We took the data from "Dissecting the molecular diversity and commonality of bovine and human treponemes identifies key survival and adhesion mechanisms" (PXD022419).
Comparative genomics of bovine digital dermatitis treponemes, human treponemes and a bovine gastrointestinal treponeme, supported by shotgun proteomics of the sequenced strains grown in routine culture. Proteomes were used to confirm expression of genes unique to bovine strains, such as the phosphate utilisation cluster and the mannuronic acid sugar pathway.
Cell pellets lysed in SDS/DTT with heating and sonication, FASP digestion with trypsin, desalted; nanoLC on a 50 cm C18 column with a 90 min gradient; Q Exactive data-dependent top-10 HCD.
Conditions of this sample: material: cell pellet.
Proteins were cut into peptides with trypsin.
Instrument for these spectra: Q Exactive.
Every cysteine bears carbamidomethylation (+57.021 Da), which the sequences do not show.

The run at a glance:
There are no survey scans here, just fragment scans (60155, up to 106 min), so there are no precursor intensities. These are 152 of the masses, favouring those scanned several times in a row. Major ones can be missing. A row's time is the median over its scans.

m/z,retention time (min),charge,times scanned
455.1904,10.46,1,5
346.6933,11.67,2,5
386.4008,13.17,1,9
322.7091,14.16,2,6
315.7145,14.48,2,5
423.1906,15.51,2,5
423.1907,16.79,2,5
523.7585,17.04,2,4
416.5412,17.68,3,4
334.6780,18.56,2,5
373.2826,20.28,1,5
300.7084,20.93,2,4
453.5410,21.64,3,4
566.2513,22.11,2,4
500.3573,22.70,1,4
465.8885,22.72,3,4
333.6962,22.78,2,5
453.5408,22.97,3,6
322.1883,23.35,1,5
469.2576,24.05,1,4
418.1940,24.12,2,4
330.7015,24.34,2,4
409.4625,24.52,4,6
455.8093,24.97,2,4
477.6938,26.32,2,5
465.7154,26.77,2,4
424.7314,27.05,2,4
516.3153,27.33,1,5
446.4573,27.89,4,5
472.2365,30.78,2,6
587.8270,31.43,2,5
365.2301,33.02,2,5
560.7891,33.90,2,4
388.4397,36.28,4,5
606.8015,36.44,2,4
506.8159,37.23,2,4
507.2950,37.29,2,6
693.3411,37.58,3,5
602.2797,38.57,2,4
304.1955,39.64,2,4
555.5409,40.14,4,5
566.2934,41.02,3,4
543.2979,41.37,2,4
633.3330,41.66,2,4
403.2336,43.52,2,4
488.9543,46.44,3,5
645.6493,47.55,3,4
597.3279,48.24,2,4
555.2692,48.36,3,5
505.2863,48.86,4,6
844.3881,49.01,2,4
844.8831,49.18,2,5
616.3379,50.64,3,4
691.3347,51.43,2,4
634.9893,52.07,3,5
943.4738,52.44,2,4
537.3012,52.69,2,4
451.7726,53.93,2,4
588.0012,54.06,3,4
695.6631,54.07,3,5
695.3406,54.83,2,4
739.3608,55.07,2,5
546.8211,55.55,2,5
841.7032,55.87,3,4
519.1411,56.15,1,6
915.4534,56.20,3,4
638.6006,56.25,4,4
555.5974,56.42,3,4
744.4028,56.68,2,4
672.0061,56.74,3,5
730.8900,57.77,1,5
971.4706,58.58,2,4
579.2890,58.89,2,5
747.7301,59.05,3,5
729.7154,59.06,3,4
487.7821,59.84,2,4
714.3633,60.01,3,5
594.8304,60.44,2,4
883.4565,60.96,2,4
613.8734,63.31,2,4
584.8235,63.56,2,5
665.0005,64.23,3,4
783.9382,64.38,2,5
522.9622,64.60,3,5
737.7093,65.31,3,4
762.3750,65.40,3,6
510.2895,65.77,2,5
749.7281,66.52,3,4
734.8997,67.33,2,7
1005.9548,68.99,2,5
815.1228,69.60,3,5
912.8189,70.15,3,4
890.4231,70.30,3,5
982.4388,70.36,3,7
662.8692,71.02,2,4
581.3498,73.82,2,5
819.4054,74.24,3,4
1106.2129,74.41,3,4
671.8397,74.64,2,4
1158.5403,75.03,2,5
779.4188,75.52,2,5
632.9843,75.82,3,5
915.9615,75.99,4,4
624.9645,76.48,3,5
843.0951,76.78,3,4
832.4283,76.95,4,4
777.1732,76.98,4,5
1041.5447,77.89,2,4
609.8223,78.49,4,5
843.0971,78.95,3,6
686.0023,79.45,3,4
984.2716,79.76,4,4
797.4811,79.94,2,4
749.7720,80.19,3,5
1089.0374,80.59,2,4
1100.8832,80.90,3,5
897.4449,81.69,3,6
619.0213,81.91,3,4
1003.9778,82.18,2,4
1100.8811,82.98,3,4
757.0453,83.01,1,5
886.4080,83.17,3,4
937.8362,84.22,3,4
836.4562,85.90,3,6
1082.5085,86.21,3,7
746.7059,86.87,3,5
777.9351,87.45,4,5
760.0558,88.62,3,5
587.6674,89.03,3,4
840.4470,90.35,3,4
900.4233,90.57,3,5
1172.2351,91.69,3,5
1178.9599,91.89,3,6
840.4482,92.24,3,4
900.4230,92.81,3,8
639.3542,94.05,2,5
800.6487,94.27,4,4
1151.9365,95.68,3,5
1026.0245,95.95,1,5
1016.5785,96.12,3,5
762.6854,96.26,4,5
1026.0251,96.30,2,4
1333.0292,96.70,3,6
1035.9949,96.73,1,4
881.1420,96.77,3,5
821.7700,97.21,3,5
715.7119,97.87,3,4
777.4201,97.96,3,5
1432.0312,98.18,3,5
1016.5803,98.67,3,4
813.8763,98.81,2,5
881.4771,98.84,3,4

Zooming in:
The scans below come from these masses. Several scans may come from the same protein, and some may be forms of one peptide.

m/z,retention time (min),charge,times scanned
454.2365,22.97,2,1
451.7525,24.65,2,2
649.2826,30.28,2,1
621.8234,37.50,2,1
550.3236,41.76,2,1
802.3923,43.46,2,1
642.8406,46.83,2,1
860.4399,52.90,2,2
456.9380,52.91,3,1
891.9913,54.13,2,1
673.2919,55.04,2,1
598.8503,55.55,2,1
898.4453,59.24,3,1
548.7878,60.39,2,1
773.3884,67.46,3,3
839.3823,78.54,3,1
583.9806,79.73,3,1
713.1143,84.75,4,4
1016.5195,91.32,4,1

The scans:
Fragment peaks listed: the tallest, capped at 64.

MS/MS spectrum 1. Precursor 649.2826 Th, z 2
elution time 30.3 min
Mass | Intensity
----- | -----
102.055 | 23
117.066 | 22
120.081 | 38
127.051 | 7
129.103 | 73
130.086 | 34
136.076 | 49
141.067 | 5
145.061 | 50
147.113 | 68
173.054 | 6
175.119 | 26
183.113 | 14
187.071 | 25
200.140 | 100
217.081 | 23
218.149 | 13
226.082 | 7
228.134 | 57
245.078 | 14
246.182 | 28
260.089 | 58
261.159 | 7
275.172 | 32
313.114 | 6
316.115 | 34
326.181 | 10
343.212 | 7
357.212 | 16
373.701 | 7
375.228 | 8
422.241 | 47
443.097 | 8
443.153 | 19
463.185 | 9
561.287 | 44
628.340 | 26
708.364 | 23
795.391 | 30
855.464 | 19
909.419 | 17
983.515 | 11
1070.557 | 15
ID: SGDENSFGEEVK (0.99)
Ion assignments: 129.103: y1-18; 147.113: y1; 260.089: b3; 145.061: b2; 561.287: y5; 120.081: imm(F); 130.086: y1-17; 316.115: internal-GEE; 795.391: y7; 246.182: y2; 708.364: y6; 102.055: imm(E); 117.066: a2; 357.212: y3-18; 463.185: internal-FGEE; 375.228: y3; 127.051: b2-18

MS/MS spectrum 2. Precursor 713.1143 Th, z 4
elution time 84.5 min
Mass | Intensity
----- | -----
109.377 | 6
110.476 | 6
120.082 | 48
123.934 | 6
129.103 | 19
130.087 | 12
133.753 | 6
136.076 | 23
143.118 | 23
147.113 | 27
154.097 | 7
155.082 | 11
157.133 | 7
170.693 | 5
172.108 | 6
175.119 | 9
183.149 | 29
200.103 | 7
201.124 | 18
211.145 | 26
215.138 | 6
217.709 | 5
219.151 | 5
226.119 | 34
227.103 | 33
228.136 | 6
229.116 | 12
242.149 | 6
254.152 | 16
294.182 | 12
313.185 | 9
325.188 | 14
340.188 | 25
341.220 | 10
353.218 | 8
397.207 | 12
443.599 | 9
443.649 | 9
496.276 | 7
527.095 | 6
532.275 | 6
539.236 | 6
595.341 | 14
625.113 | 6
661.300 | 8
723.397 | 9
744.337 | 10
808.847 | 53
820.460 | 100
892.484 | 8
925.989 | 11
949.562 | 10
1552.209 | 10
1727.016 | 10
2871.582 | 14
ID: not identified

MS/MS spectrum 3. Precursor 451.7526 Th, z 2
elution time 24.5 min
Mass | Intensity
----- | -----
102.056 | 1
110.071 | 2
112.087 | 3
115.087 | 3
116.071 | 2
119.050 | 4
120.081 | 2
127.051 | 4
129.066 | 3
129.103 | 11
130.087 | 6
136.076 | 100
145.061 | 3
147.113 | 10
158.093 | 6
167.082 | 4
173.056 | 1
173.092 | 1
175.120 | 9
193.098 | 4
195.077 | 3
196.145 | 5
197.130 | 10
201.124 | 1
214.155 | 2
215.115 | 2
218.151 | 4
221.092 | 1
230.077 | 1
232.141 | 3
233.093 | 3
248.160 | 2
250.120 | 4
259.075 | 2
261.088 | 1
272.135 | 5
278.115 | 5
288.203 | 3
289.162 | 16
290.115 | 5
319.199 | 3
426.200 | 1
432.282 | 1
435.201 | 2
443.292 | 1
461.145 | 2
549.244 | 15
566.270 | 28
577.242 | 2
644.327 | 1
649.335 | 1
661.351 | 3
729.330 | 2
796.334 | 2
ID: QINDLTAK (0.90)
Ion assignments: 129.103: y1-18; 147.113: y1; 130.087: y1-17; 218.151: y2; 319.199: y3; 661.351: y6; 214.155: a2; 201.124: y2-17; 432.282: y4; 644.327: y6-17

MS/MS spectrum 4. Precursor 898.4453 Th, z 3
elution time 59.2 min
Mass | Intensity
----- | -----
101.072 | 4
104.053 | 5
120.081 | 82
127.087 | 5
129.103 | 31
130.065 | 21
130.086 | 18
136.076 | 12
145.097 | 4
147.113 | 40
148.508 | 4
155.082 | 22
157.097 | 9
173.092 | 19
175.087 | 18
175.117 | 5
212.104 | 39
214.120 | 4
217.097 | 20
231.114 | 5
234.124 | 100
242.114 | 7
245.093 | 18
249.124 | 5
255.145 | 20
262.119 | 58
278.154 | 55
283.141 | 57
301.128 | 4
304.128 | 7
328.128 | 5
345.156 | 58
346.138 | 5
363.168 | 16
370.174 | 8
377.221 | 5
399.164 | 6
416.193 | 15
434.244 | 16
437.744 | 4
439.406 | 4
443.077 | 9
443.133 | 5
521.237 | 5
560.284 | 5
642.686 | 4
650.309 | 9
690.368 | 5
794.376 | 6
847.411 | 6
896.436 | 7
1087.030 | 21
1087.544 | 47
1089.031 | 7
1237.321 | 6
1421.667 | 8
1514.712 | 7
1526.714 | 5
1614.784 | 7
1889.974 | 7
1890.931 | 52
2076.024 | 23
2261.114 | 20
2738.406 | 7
ID: NFTASPGGAPGVEERPMVVFSEGVMK (0.90)
Ion assignments: 234.124: a2; 120.081: imm(F); 262.119: b2; 345.156: b3-18; 283.141: internal-PGGA; 278.154: y2; 1890.931: y17; 147.113: y1; 212.104: internal-PGG; 129.103: y1-18; 2076.024: y20; 155.082: internal-PG; 1087.030: y21^2; 173.092: internal-TA; 245.093: b2-17; 130.086: y1-17; 363.168: b3; 434.244: y4; 416.193: b4-18; 157.097: internal-GV; 650.309: y6; 242.114: internal-SPG; 690.368: y12^2; 231.114: internal-MV; 104.053: imm(M); 377.221: y3; 346.138: b3-17; 521.237: b5; 127.087: internal-PG-28; 249.124: internal-FT; 145.097: internal-TA-28

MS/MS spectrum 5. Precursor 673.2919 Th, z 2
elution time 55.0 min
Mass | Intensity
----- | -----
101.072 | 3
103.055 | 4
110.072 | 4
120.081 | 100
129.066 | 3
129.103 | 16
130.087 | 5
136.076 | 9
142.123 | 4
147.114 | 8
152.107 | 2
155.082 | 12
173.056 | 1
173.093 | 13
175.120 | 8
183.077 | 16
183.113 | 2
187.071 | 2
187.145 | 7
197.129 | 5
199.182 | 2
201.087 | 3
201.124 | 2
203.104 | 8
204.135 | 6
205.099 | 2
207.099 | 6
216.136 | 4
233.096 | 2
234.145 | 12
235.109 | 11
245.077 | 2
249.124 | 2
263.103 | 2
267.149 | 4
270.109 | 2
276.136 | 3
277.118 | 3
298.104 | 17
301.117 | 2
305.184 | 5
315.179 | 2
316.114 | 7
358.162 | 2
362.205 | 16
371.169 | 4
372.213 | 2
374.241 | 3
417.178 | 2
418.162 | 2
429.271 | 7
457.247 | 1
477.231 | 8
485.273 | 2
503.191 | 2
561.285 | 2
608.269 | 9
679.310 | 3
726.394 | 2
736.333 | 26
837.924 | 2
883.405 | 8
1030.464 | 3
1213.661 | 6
ID: EADFFGAMDGASK (0.99)
Ion assignments: 120.081: imm(F); 736.333: y8; 298.104: b3-18; 362.205: y4; 129.103: y1-18; 183.077: b2-18; 173.093: a2; 234.145: y2; 235.109: internal-DF-28; 608.269: y6; 147.114: y1; 477.231: y5; 883.405: y9; 316.114: b3; 130.087: y1-17; 305.184: y3; 216.136: y2-18; 679.310: y7; 276.136: internal-FGA; 201.087: b2; 129.066: internal-GA; 101.072: internal-GA-28; 1030.464: y10; 263.103: internal-DF; 187.071: internal-AD; 205.099: internal-FG; 173.056: internal-DG

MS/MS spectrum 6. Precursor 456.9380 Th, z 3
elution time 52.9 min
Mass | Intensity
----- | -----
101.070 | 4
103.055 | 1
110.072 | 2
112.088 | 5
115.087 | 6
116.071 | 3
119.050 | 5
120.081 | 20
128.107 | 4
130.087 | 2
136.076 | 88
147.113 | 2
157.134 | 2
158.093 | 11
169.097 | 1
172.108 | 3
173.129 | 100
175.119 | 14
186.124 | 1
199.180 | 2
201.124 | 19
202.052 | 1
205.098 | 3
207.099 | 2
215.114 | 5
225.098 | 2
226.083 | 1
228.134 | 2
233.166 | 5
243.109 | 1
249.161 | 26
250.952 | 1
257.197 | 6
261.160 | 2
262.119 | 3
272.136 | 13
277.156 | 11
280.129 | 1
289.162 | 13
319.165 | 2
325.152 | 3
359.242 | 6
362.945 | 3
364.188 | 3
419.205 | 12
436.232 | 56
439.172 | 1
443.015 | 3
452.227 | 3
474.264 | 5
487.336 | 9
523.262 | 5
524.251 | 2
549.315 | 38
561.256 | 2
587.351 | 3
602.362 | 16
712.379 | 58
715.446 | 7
ID: QNVQAIIDALRK (0.90)
Ion assignments: 602.362: y5; 487.336: y4; 715.446: y6; 215.114: a2; 523.262: b5-18; 112.088: imm(R-17); 101.070: a1; 452.227: b4-18; 325.152: b3-17; 225.098: b2-18; 130.087: y1-17; 147.113: y1; 524.251: b5-17; 243.109: b2; 226.083: b2-17
Probable co-eluting peptide: SLYLFGGR [z=2] - 175.119: y1; 201.124: b2; 289.162: y3; 364.188: b3; 436.232: y4; 549.315: y5; 712.379: y6

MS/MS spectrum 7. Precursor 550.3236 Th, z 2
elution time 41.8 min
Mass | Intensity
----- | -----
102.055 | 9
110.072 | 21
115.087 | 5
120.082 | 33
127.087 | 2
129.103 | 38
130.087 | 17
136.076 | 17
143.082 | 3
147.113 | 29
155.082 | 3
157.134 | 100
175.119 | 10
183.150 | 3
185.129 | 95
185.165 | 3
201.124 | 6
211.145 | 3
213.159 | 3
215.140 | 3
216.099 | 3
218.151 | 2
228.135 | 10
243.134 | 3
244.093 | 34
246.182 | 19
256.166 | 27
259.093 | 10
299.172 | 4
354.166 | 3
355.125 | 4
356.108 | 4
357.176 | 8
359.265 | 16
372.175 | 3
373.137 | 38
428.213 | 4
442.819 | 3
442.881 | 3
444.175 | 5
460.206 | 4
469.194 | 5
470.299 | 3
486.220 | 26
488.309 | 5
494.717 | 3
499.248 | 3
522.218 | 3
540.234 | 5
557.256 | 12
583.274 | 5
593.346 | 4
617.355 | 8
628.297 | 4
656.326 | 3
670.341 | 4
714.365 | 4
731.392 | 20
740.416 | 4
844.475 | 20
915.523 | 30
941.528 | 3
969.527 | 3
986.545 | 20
ID: IAALNEEIVK (0.99)
Ion assignments: 157.134: a2; 185.129: b2; 373.137: internal-NEE; 129.103: y1-18; 244.093: internal-NE; 915.523: y8; 147.113: y1; 256.166: b3; 486.220: internal-LNEE; 731.392: y6; 844.475: y7; 986.545: y9; 246.182: y2; 130.087: y1-17; 359.265: y3; 259.093: internal-EE; 228.135: internal-LN; 102.055: imm(E); 357.176: internal-LNE; 617.355: y5; 488.309: y4; 115.087: internal-AA-28; 355.125: internal-NEE-18; 714.365: y6-17; 299.172: internal-ALN; 428.213: internal-ALNE; 215.140: internal-EI-28; 470.299: y4-18; 216.099: internal-NE-28; 213.159: internal-IV; 969.527: y9-17; 372.175: internal-EEI; 185.165: internal-IV-28; 143.082: internal-AA; 354.166: internal-EEI-18; 243.134: internal-EI

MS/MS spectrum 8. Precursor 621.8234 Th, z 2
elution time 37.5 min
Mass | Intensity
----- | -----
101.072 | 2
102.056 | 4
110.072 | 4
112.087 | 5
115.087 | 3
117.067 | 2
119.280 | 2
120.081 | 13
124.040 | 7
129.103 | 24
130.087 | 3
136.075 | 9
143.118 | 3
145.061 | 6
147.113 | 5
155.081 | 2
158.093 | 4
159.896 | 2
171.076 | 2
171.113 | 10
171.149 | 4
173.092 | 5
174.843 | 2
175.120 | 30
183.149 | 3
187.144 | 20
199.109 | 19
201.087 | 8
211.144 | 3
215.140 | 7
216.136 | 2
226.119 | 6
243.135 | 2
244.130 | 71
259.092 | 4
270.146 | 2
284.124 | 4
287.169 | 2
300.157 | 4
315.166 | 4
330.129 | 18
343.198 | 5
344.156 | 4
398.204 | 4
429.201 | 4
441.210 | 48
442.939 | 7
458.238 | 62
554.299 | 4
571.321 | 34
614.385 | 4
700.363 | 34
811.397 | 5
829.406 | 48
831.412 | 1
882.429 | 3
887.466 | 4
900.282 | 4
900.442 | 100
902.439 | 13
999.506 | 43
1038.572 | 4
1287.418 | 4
ID: SGVVAEEIPGER (0.99)
Ion assignments: 900.442: y8; 244.130: b3; 458.238: y4; 829.406: y7; 441.210: y4-17; 999.506: y9; 700.363: y6; 571.321: y5; 175.120: y1; 330.129: internal-AEE; 171.113: internal-VA; 201.087: internal-AE; 215.140: internal-EI-28; 226.119: b3-18; 145.061: b2; 173.092: internal-AE-28; 112.087: imm(R-17); 343.198: b4; 811.397: y7-18; 284.124: internal-PGE; 158.093: y1-17; 102.056: imm(E); 554.299: y5-17; 259.092: internal-EE; 344.156: y3-17; 300.157: internal-VAE; 429.201: internal-VAEE; 211.144: internal-IP; 882.429: y8-18; 143.118: internal-VA-28; 183.149: internal-IP-28; 155.081: internal-PG; 216.136: a3; 117.067: a2; 243.135: internal-EI

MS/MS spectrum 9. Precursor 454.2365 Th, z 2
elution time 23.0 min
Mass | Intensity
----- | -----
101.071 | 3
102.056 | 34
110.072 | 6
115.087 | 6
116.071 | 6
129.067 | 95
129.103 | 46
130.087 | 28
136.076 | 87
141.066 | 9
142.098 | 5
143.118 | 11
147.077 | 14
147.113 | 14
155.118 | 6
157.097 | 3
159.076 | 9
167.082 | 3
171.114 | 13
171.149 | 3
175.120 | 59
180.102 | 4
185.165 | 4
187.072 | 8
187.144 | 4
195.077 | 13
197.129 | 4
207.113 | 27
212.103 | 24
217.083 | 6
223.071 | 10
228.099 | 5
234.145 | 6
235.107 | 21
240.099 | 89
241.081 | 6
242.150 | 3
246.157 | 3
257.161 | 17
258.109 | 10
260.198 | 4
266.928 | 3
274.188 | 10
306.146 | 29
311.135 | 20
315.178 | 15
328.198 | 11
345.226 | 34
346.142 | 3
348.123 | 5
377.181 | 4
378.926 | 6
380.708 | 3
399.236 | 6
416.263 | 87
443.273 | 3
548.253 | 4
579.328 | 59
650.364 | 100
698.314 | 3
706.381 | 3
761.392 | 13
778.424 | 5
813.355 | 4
ID: EQAYAAVR (0.99)
Ion assignments: 650.364: y6; 240.099: b2-18; 136.076: imm(Y); 416.263: y4; 175.120: y1; 579.328: y5; 345.226: y3; 102.056: a1; 306.146: internal-AYA; 207.113: internal-AY-28; 235.107: internal-AY; 311.135: b3-18; 257.161: y2-17; 761.392: y7-17; 171.114: internal-AV; 143.118: internal-AV-28; 328.198: y3-17; 258.109: b2; 274.188: y2; 399.236: y4-17; 241.081: b2-17; 778.424: y7; 377.181: internal-AYAA; 242.150: internal-AAV; 101.071: imm(Q)

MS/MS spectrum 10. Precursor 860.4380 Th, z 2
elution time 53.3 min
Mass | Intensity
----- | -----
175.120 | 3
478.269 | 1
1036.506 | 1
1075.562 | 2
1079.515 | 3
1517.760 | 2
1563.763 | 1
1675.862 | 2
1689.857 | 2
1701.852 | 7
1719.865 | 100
ID: GVPIDKVYTHHIFR with a calcium ion in place of two protons (+37.947 Da) (unlocalised) (0.40)
Ion assignments: 1719.865: p; 175.120: y1; 1563.763: y12

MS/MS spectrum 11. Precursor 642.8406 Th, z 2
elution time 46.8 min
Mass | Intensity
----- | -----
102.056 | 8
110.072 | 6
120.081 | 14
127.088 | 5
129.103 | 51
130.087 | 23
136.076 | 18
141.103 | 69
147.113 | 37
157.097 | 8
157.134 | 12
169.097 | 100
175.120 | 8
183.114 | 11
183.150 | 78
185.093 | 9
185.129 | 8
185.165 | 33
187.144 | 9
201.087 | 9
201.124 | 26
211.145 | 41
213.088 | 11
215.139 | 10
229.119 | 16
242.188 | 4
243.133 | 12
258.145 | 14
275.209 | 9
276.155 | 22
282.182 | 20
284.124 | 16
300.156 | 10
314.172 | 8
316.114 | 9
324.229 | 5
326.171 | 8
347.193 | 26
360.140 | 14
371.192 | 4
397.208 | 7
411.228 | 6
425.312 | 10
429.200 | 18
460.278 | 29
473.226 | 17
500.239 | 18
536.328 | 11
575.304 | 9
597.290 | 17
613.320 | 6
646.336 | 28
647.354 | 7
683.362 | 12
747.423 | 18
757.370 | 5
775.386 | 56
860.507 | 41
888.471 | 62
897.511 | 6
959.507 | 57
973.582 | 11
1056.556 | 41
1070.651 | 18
ID: IDPALEADLAEK (0.99)
Ion assignments: 888.471: y8; 959.507: y9; 775.386: y7; 129.103: y1-18; 1056.556: y10; 147.113: y1; 460.278: y4; 646.336: y6; 201.124: a2; 347.193: y3; 130.087: y1-17; 276.155: y2; 282.182: internal-PAL; 429.200: internal-LEAD; 597.290: internal-PALEAD; 284.124: internal-DPA; 229.119: b2; 258.145: y2-18; 300.156: internal-ADL; 316.114: internal-EAD; 575.304: y5; 326.171: b3; 314.172: internal-ALE; 102.056: imm(E); 397.208: b4; 757.370: y7-18; 371.192: internal-ADLA

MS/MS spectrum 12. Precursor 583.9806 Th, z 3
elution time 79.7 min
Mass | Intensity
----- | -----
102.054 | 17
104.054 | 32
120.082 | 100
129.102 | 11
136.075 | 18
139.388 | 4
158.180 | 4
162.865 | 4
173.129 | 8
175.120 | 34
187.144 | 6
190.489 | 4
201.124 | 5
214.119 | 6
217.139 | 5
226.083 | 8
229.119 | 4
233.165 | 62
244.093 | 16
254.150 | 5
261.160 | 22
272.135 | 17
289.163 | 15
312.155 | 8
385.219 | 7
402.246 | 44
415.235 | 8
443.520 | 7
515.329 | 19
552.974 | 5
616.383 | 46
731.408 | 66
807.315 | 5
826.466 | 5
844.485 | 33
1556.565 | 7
ID: FIATVNEMLDTIINR (0.99)
Ion assignments: 120.082: imm(F); 731.408: y6; 233.165: a2; 616.383: y5; 402.246: y3; 175.120: y1; 844.485: y7; 104.054: imm(M); 261.160: b2; 515.329: y4; 272.135: y2-17; 102.054: imm(E); 244.093: internal-NE; 289.163: y2; 173.129: internal-TV-28; 415.235: b4-18; 226.083: internal-NE-18; 385.219: y3-17; 214.119: internal-VN; 201.124: internal-TV; 229.119: internal-LD

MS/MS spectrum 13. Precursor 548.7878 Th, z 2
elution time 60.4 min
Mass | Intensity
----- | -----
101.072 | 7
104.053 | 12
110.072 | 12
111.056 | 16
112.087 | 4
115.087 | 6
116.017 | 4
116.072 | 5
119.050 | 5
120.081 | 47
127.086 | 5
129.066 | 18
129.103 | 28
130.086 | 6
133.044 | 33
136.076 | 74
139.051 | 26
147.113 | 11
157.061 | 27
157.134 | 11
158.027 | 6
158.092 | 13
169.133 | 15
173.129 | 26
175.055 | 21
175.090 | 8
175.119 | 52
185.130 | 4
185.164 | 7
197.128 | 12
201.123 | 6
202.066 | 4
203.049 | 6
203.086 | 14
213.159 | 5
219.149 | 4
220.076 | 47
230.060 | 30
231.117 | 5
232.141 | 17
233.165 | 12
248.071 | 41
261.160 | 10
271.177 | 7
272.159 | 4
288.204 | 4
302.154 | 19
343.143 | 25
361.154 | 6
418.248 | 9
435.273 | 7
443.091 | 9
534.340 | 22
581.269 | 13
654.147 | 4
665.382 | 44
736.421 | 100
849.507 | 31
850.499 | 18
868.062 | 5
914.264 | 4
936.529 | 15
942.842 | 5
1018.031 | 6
ID: CSIAMVFLR (0.99)
Ion assignments: 736.421: y6; 175.119: y1; 220.076: a2; 120.081: imm(F); 665.382: y5; 248.071: b2; 133.044: a1; 849.507: y7; 230.060: b2-18; 173.129: internal-SI-28; 343.143: b3-18; 534.340: y4; 302.154: internal-AMV; 936.529: y8; 203.086: internal-AM; 158.092: y1-17; 233.165: internal-FL-28; 104.053: imm(M); 157.134: internal-IA-28; 261.160: internal-FL; 418.248: y3-17; 175.090: internal-AM-28; 435.273: y3; 271.177: y2-17; 201.123: internal-SI; 361.154: b3; 231.117: internal-MV; 185.130: internal-IA; 288.204: y2; 112.087: imm(R-17); 272.159: internal-SIA

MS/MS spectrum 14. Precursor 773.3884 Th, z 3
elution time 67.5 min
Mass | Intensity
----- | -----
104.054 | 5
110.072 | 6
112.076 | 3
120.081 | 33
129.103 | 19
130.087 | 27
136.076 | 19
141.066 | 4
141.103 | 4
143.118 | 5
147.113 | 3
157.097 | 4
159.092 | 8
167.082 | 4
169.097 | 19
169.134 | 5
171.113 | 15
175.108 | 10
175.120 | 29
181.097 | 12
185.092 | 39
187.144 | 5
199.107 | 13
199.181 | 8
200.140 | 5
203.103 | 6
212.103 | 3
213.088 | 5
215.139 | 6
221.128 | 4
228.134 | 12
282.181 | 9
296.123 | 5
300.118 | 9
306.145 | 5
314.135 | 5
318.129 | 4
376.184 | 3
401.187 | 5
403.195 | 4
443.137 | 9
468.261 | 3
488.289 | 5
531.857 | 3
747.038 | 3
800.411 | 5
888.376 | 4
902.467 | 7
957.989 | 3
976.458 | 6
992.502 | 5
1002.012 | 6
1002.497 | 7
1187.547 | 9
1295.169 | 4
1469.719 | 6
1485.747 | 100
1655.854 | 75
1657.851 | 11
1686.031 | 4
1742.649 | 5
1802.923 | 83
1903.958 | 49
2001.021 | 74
ID: TTDPTFGLPAIWISEENRDR (0.90)
Ion assignments: 1485.747: y12; 1802.923: y15; 1655.854: y14; 2001.021: y17; 1903.958: y16; 185.092: b2-18; 120.081: imm(F); 175.120: y1; 169.097: internal-PA; 171.113: internal-GL; 199.107: internal-PT; 181.097: internal-PT-18; 175.108: a2; 282.181: internal-LPA; 300.118: b3-18; 1187.547: y9-17; 159.092: imm(W); 203.103: b2; 314.135: internal-TDP; 213.088: internal-DP; 296.123: internal-TDP-18; 992.502: y17-17^2; 306.145: internal-TFG; 143.118: internal-GL-28; 141.103: internal-PA-28; 888.376: y7-17; 318.129: b3; 468.261: internal-PAIW

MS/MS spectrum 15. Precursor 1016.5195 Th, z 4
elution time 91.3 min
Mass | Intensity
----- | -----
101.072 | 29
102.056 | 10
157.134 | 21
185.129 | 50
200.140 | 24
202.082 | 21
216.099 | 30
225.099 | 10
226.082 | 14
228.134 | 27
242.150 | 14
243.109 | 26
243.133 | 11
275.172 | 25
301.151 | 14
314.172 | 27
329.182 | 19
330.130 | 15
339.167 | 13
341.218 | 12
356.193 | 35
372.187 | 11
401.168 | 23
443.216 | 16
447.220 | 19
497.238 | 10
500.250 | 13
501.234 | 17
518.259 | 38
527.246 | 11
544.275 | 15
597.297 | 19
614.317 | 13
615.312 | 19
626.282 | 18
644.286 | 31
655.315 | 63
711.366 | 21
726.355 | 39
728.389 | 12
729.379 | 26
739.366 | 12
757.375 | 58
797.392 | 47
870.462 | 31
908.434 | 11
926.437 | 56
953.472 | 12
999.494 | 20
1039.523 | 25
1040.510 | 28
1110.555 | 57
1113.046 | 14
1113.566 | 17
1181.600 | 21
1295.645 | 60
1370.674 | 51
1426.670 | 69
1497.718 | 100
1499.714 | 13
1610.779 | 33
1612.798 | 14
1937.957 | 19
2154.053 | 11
ID: no confident match

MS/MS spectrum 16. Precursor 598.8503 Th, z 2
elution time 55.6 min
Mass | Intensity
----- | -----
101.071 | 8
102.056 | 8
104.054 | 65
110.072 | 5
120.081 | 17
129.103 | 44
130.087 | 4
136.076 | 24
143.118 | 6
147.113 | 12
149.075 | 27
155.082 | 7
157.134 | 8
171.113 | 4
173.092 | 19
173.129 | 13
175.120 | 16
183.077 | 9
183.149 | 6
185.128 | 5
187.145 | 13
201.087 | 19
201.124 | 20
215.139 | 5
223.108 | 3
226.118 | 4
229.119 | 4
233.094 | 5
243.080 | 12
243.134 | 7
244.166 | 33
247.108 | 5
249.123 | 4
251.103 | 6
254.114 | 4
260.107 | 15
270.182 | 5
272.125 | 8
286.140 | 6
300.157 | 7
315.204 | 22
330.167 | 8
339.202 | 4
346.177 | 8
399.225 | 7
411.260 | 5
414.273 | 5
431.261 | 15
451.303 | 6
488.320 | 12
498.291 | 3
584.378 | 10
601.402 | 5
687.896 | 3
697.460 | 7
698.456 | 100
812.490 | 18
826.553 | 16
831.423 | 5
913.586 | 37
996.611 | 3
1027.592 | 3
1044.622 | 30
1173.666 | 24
ID: EAALDLGLVAPK (0.99)
Ion assignments: 129.103: y1-18; 244.166: y2; 315.204: y3; 201.087: b2; 173.092: a2; 812.490: y8; 147.113: y1; 584.378: y6; 183.077: b2-18; 102.056: a1; 272.125: b3; 300.157: internal-ALD; 697.460: y7; 399.225: internal-LDLG; 286.140: internal-DLG; 414.273: y4; 270.182: internal-GLV; 254.114: b3-18; 130.087: y1-17; 996.611: y10
Probable co-eluting peptide: MQYSLEMSKPISLIR [z=3] - 175.120: y1; 260.107: b2; 488.320: y4; 601.402: y5; 698.456: y6; 826.553: y7; 913.586: y8; 1044.622: y9; 1173.666: y10

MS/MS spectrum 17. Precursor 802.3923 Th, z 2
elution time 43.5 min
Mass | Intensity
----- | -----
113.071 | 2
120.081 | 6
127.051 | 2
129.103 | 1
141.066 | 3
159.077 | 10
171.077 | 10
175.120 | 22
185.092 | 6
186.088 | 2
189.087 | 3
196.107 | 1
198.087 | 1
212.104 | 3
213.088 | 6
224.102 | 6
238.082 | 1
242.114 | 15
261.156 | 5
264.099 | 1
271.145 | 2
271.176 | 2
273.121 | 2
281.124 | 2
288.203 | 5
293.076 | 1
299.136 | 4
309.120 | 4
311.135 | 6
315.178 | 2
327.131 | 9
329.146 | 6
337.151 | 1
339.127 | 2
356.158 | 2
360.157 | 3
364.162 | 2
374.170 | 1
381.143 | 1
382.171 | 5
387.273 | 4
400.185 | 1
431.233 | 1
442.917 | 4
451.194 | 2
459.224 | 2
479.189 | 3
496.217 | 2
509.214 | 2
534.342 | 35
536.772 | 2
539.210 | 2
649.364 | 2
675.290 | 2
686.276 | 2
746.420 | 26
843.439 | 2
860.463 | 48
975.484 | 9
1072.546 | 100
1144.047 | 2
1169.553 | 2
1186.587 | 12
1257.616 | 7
ID: GTTSANPDNPDFVIR (0.99)
Ion assignments: 1072.546: y9; 860.463: y7; 534.342: y4; 746.420: y6; 175.120: y1; 242.114: b3-18; 1186.587: y10; 171.077: internal-TS-18; 159.077: b2; 975.484: y8; 327.131: internal-NPD; 1257.616: y11; 185.092: internal-PD-28; 213.088: internal-PD; 329.146: b4-18; 120.081: imm(F); 288.203: y2; 387.273: y3; 212.104: internal-NP; 189.087: internal-TS; 360.157: internal-PDF; 141.066: b2-18; 271.176: y2-17; 649.364: y5; 843.439: y7-17; 459.224: internal-PDFV; 536.772: y9^2; 539.210: internal-PDNPD; 1169.553: y10-17; 273.121: internal-SAN; 686.276: internal-PDNPDF; 186.088: internal-AN; 374.170: internal-TSAN; 400.185: b5-18

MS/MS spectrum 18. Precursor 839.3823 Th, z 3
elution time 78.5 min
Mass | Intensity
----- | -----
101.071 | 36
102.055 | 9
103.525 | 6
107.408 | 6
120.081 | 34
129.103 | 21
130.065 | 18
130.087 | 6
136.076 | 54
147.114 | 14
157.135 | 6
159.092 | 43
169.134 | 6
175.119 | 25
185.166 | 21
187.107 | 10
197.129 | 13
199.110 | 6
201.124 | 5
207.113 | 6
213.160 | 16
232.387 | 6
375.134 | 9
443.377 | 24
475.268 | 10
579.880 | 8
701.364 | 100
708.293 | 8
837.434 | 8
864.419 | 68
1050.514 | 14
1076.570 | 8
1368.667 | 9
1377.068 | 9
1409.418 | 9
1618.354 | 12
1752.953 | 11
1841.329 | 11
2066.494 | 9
ID: MDQFWDSWQELSVYPESAAAR (0.90)
Ion assignments: 701.364: y7; 864.419: y8; 136.076: imm(Y); 159.092: imm(W); 101.071: imm(Q); 120.081: imm(F); 175.119: y1; 1050.514: y10; 475.268: y5; 187.107: internal-SV; 102.055: imm(E); 375.134: b3; 708.293: b5; 201.124: internal-LS

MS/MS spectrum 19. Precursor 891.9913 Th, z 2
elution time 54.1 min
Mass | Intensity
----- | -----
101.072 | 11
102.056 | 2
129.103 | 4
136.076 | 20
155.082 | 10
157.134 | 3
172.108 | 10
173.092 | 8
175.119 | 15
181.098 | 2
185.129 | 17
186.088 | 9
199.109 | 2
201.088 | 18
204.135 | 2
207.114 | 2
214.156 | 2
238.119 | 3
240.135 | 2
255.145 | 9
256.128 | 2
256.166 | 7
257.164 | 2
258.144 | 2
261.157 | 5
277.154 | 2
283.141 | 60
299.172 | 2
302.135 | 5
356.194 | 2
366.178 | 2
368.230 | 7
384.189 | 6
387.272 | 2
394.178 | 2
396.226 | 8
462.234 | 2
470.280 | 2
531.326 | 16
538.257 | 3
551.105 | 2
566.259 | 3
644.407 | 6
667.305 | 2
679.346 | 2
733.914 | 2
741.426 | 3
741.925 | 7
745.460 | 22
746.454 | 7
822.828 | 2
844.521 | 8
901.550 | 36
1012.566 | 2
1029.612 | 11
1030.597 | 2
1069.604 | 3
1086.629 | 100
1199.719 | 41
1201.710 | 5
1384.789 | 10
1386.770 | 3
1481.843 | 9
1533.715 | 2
ID: AETPGQIGQGVTIGSIVR (0.99)
Ion assignments: 1086.629: y11; 283.141: internal-PGQ; 1199.719: y12; 901.550: y9; 745.460: y7; 201.088: b2; 531.326: y5; 175.119: y1; 1029.612: y10; 101.072: imm(Q); 155.082: internal-PG; 1384.789: y14; 1481.843: y15; 186.088: internal-GQ; 844.521: y8; 173.092: a2; 396.226: internal-PGQI; 644.407: y6; 384.189: internal-TPGQ; 302.135: b3; 1069.604: y11-17; 741.426: y15^2; 238.119: internal-TPG-18; 566.259: b6-18; 240.135: internal-GVT-18; 679.346: b7-18; 199.109: internal-TP; 356.194: internal-GQIG; 181.098: internal-TP-18; 387.272: y3; 258.144: internal-GVT; 256.128: internal-TPG; 102.056: imm(E); 299.172: internal-GQI; 257.164: y2-17

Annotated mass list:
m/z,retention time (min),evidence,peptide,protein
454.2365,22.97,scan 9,EQAYAAVR,hyuA
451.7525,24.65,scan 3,QINDLTAK,flgK
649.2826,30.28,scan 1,SGDENSFGEEVK,flhA
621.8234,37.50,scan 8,SGVVAEEIPGER,flhA
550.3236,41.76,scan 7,IAALNEEIVK,flgK
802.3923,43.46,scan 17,GTTSANPDNPDFVIR,flgK
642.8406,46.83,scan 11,IDPALEADLAEK,flhA
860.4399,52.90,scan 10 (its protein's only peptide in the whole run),"GVPIDKVYTHHIFR and a calcium ion in place of two protons (+37.947 Da), position not fixed by the fragments (only a guess)","ABC transmembrane type-1 domain-containing protein (A0AA87NKP1), if the peptide is right (rests on one peptide)"
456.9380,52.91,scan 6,QNVQAIIDALRK,flhA
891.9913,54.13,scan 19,AETPGQIGQGVTIGSIVR,flgK
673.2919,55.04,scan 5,EADFFGAMDGASK,flhA
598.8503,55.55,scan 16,EAALDLGLVAPK,flhA
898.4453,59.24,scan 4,NFTASPGGAPGVEERPMVVFSEGVMK,hyuA
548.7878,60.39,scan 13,CSIAMVFLR,hyuA
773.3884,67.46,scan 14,TTDPTFGLPAIWISEENRDR,flhA
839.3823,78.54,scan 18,MDQFWDSWQELSVYPESAAAR,flgK
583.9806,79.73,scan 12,FIATVNEMLDTIINR,flgK
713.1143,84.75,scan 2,unlabelled,-
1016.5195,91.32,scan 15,unlabelled,-

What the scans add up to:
- Scans 1, 5, 6, 8, 11, 14 and 16: 7 peptides of Flagellar biosynthesis protein FlhA (flhA, A0A0B7H2X5, Treponema phagedenis). These scans cover residues 184-196, 264-275, 390-401, 439-470, 504-515 and 599-610 of its 709 residues.
- Scans 3, 7, 12, 17, 18 and 19: 6 peptides of Flagellar hook-associated protein 1 (flgK, A0A0B7GSY7, Treponema phagedenis). These scans cover residues 57-74, 120-140, 178-195, 424-438 and 608-622 of its 625 residues.
- Scans 4, 9 and 13: 3 peptides of D-stereospecific phenylhydantoinase (hyuA, A0A0B7GRA5, Treponema phagedenis). These scans cover residues 335-360, 429-437 and 462-469 of its 469 residues.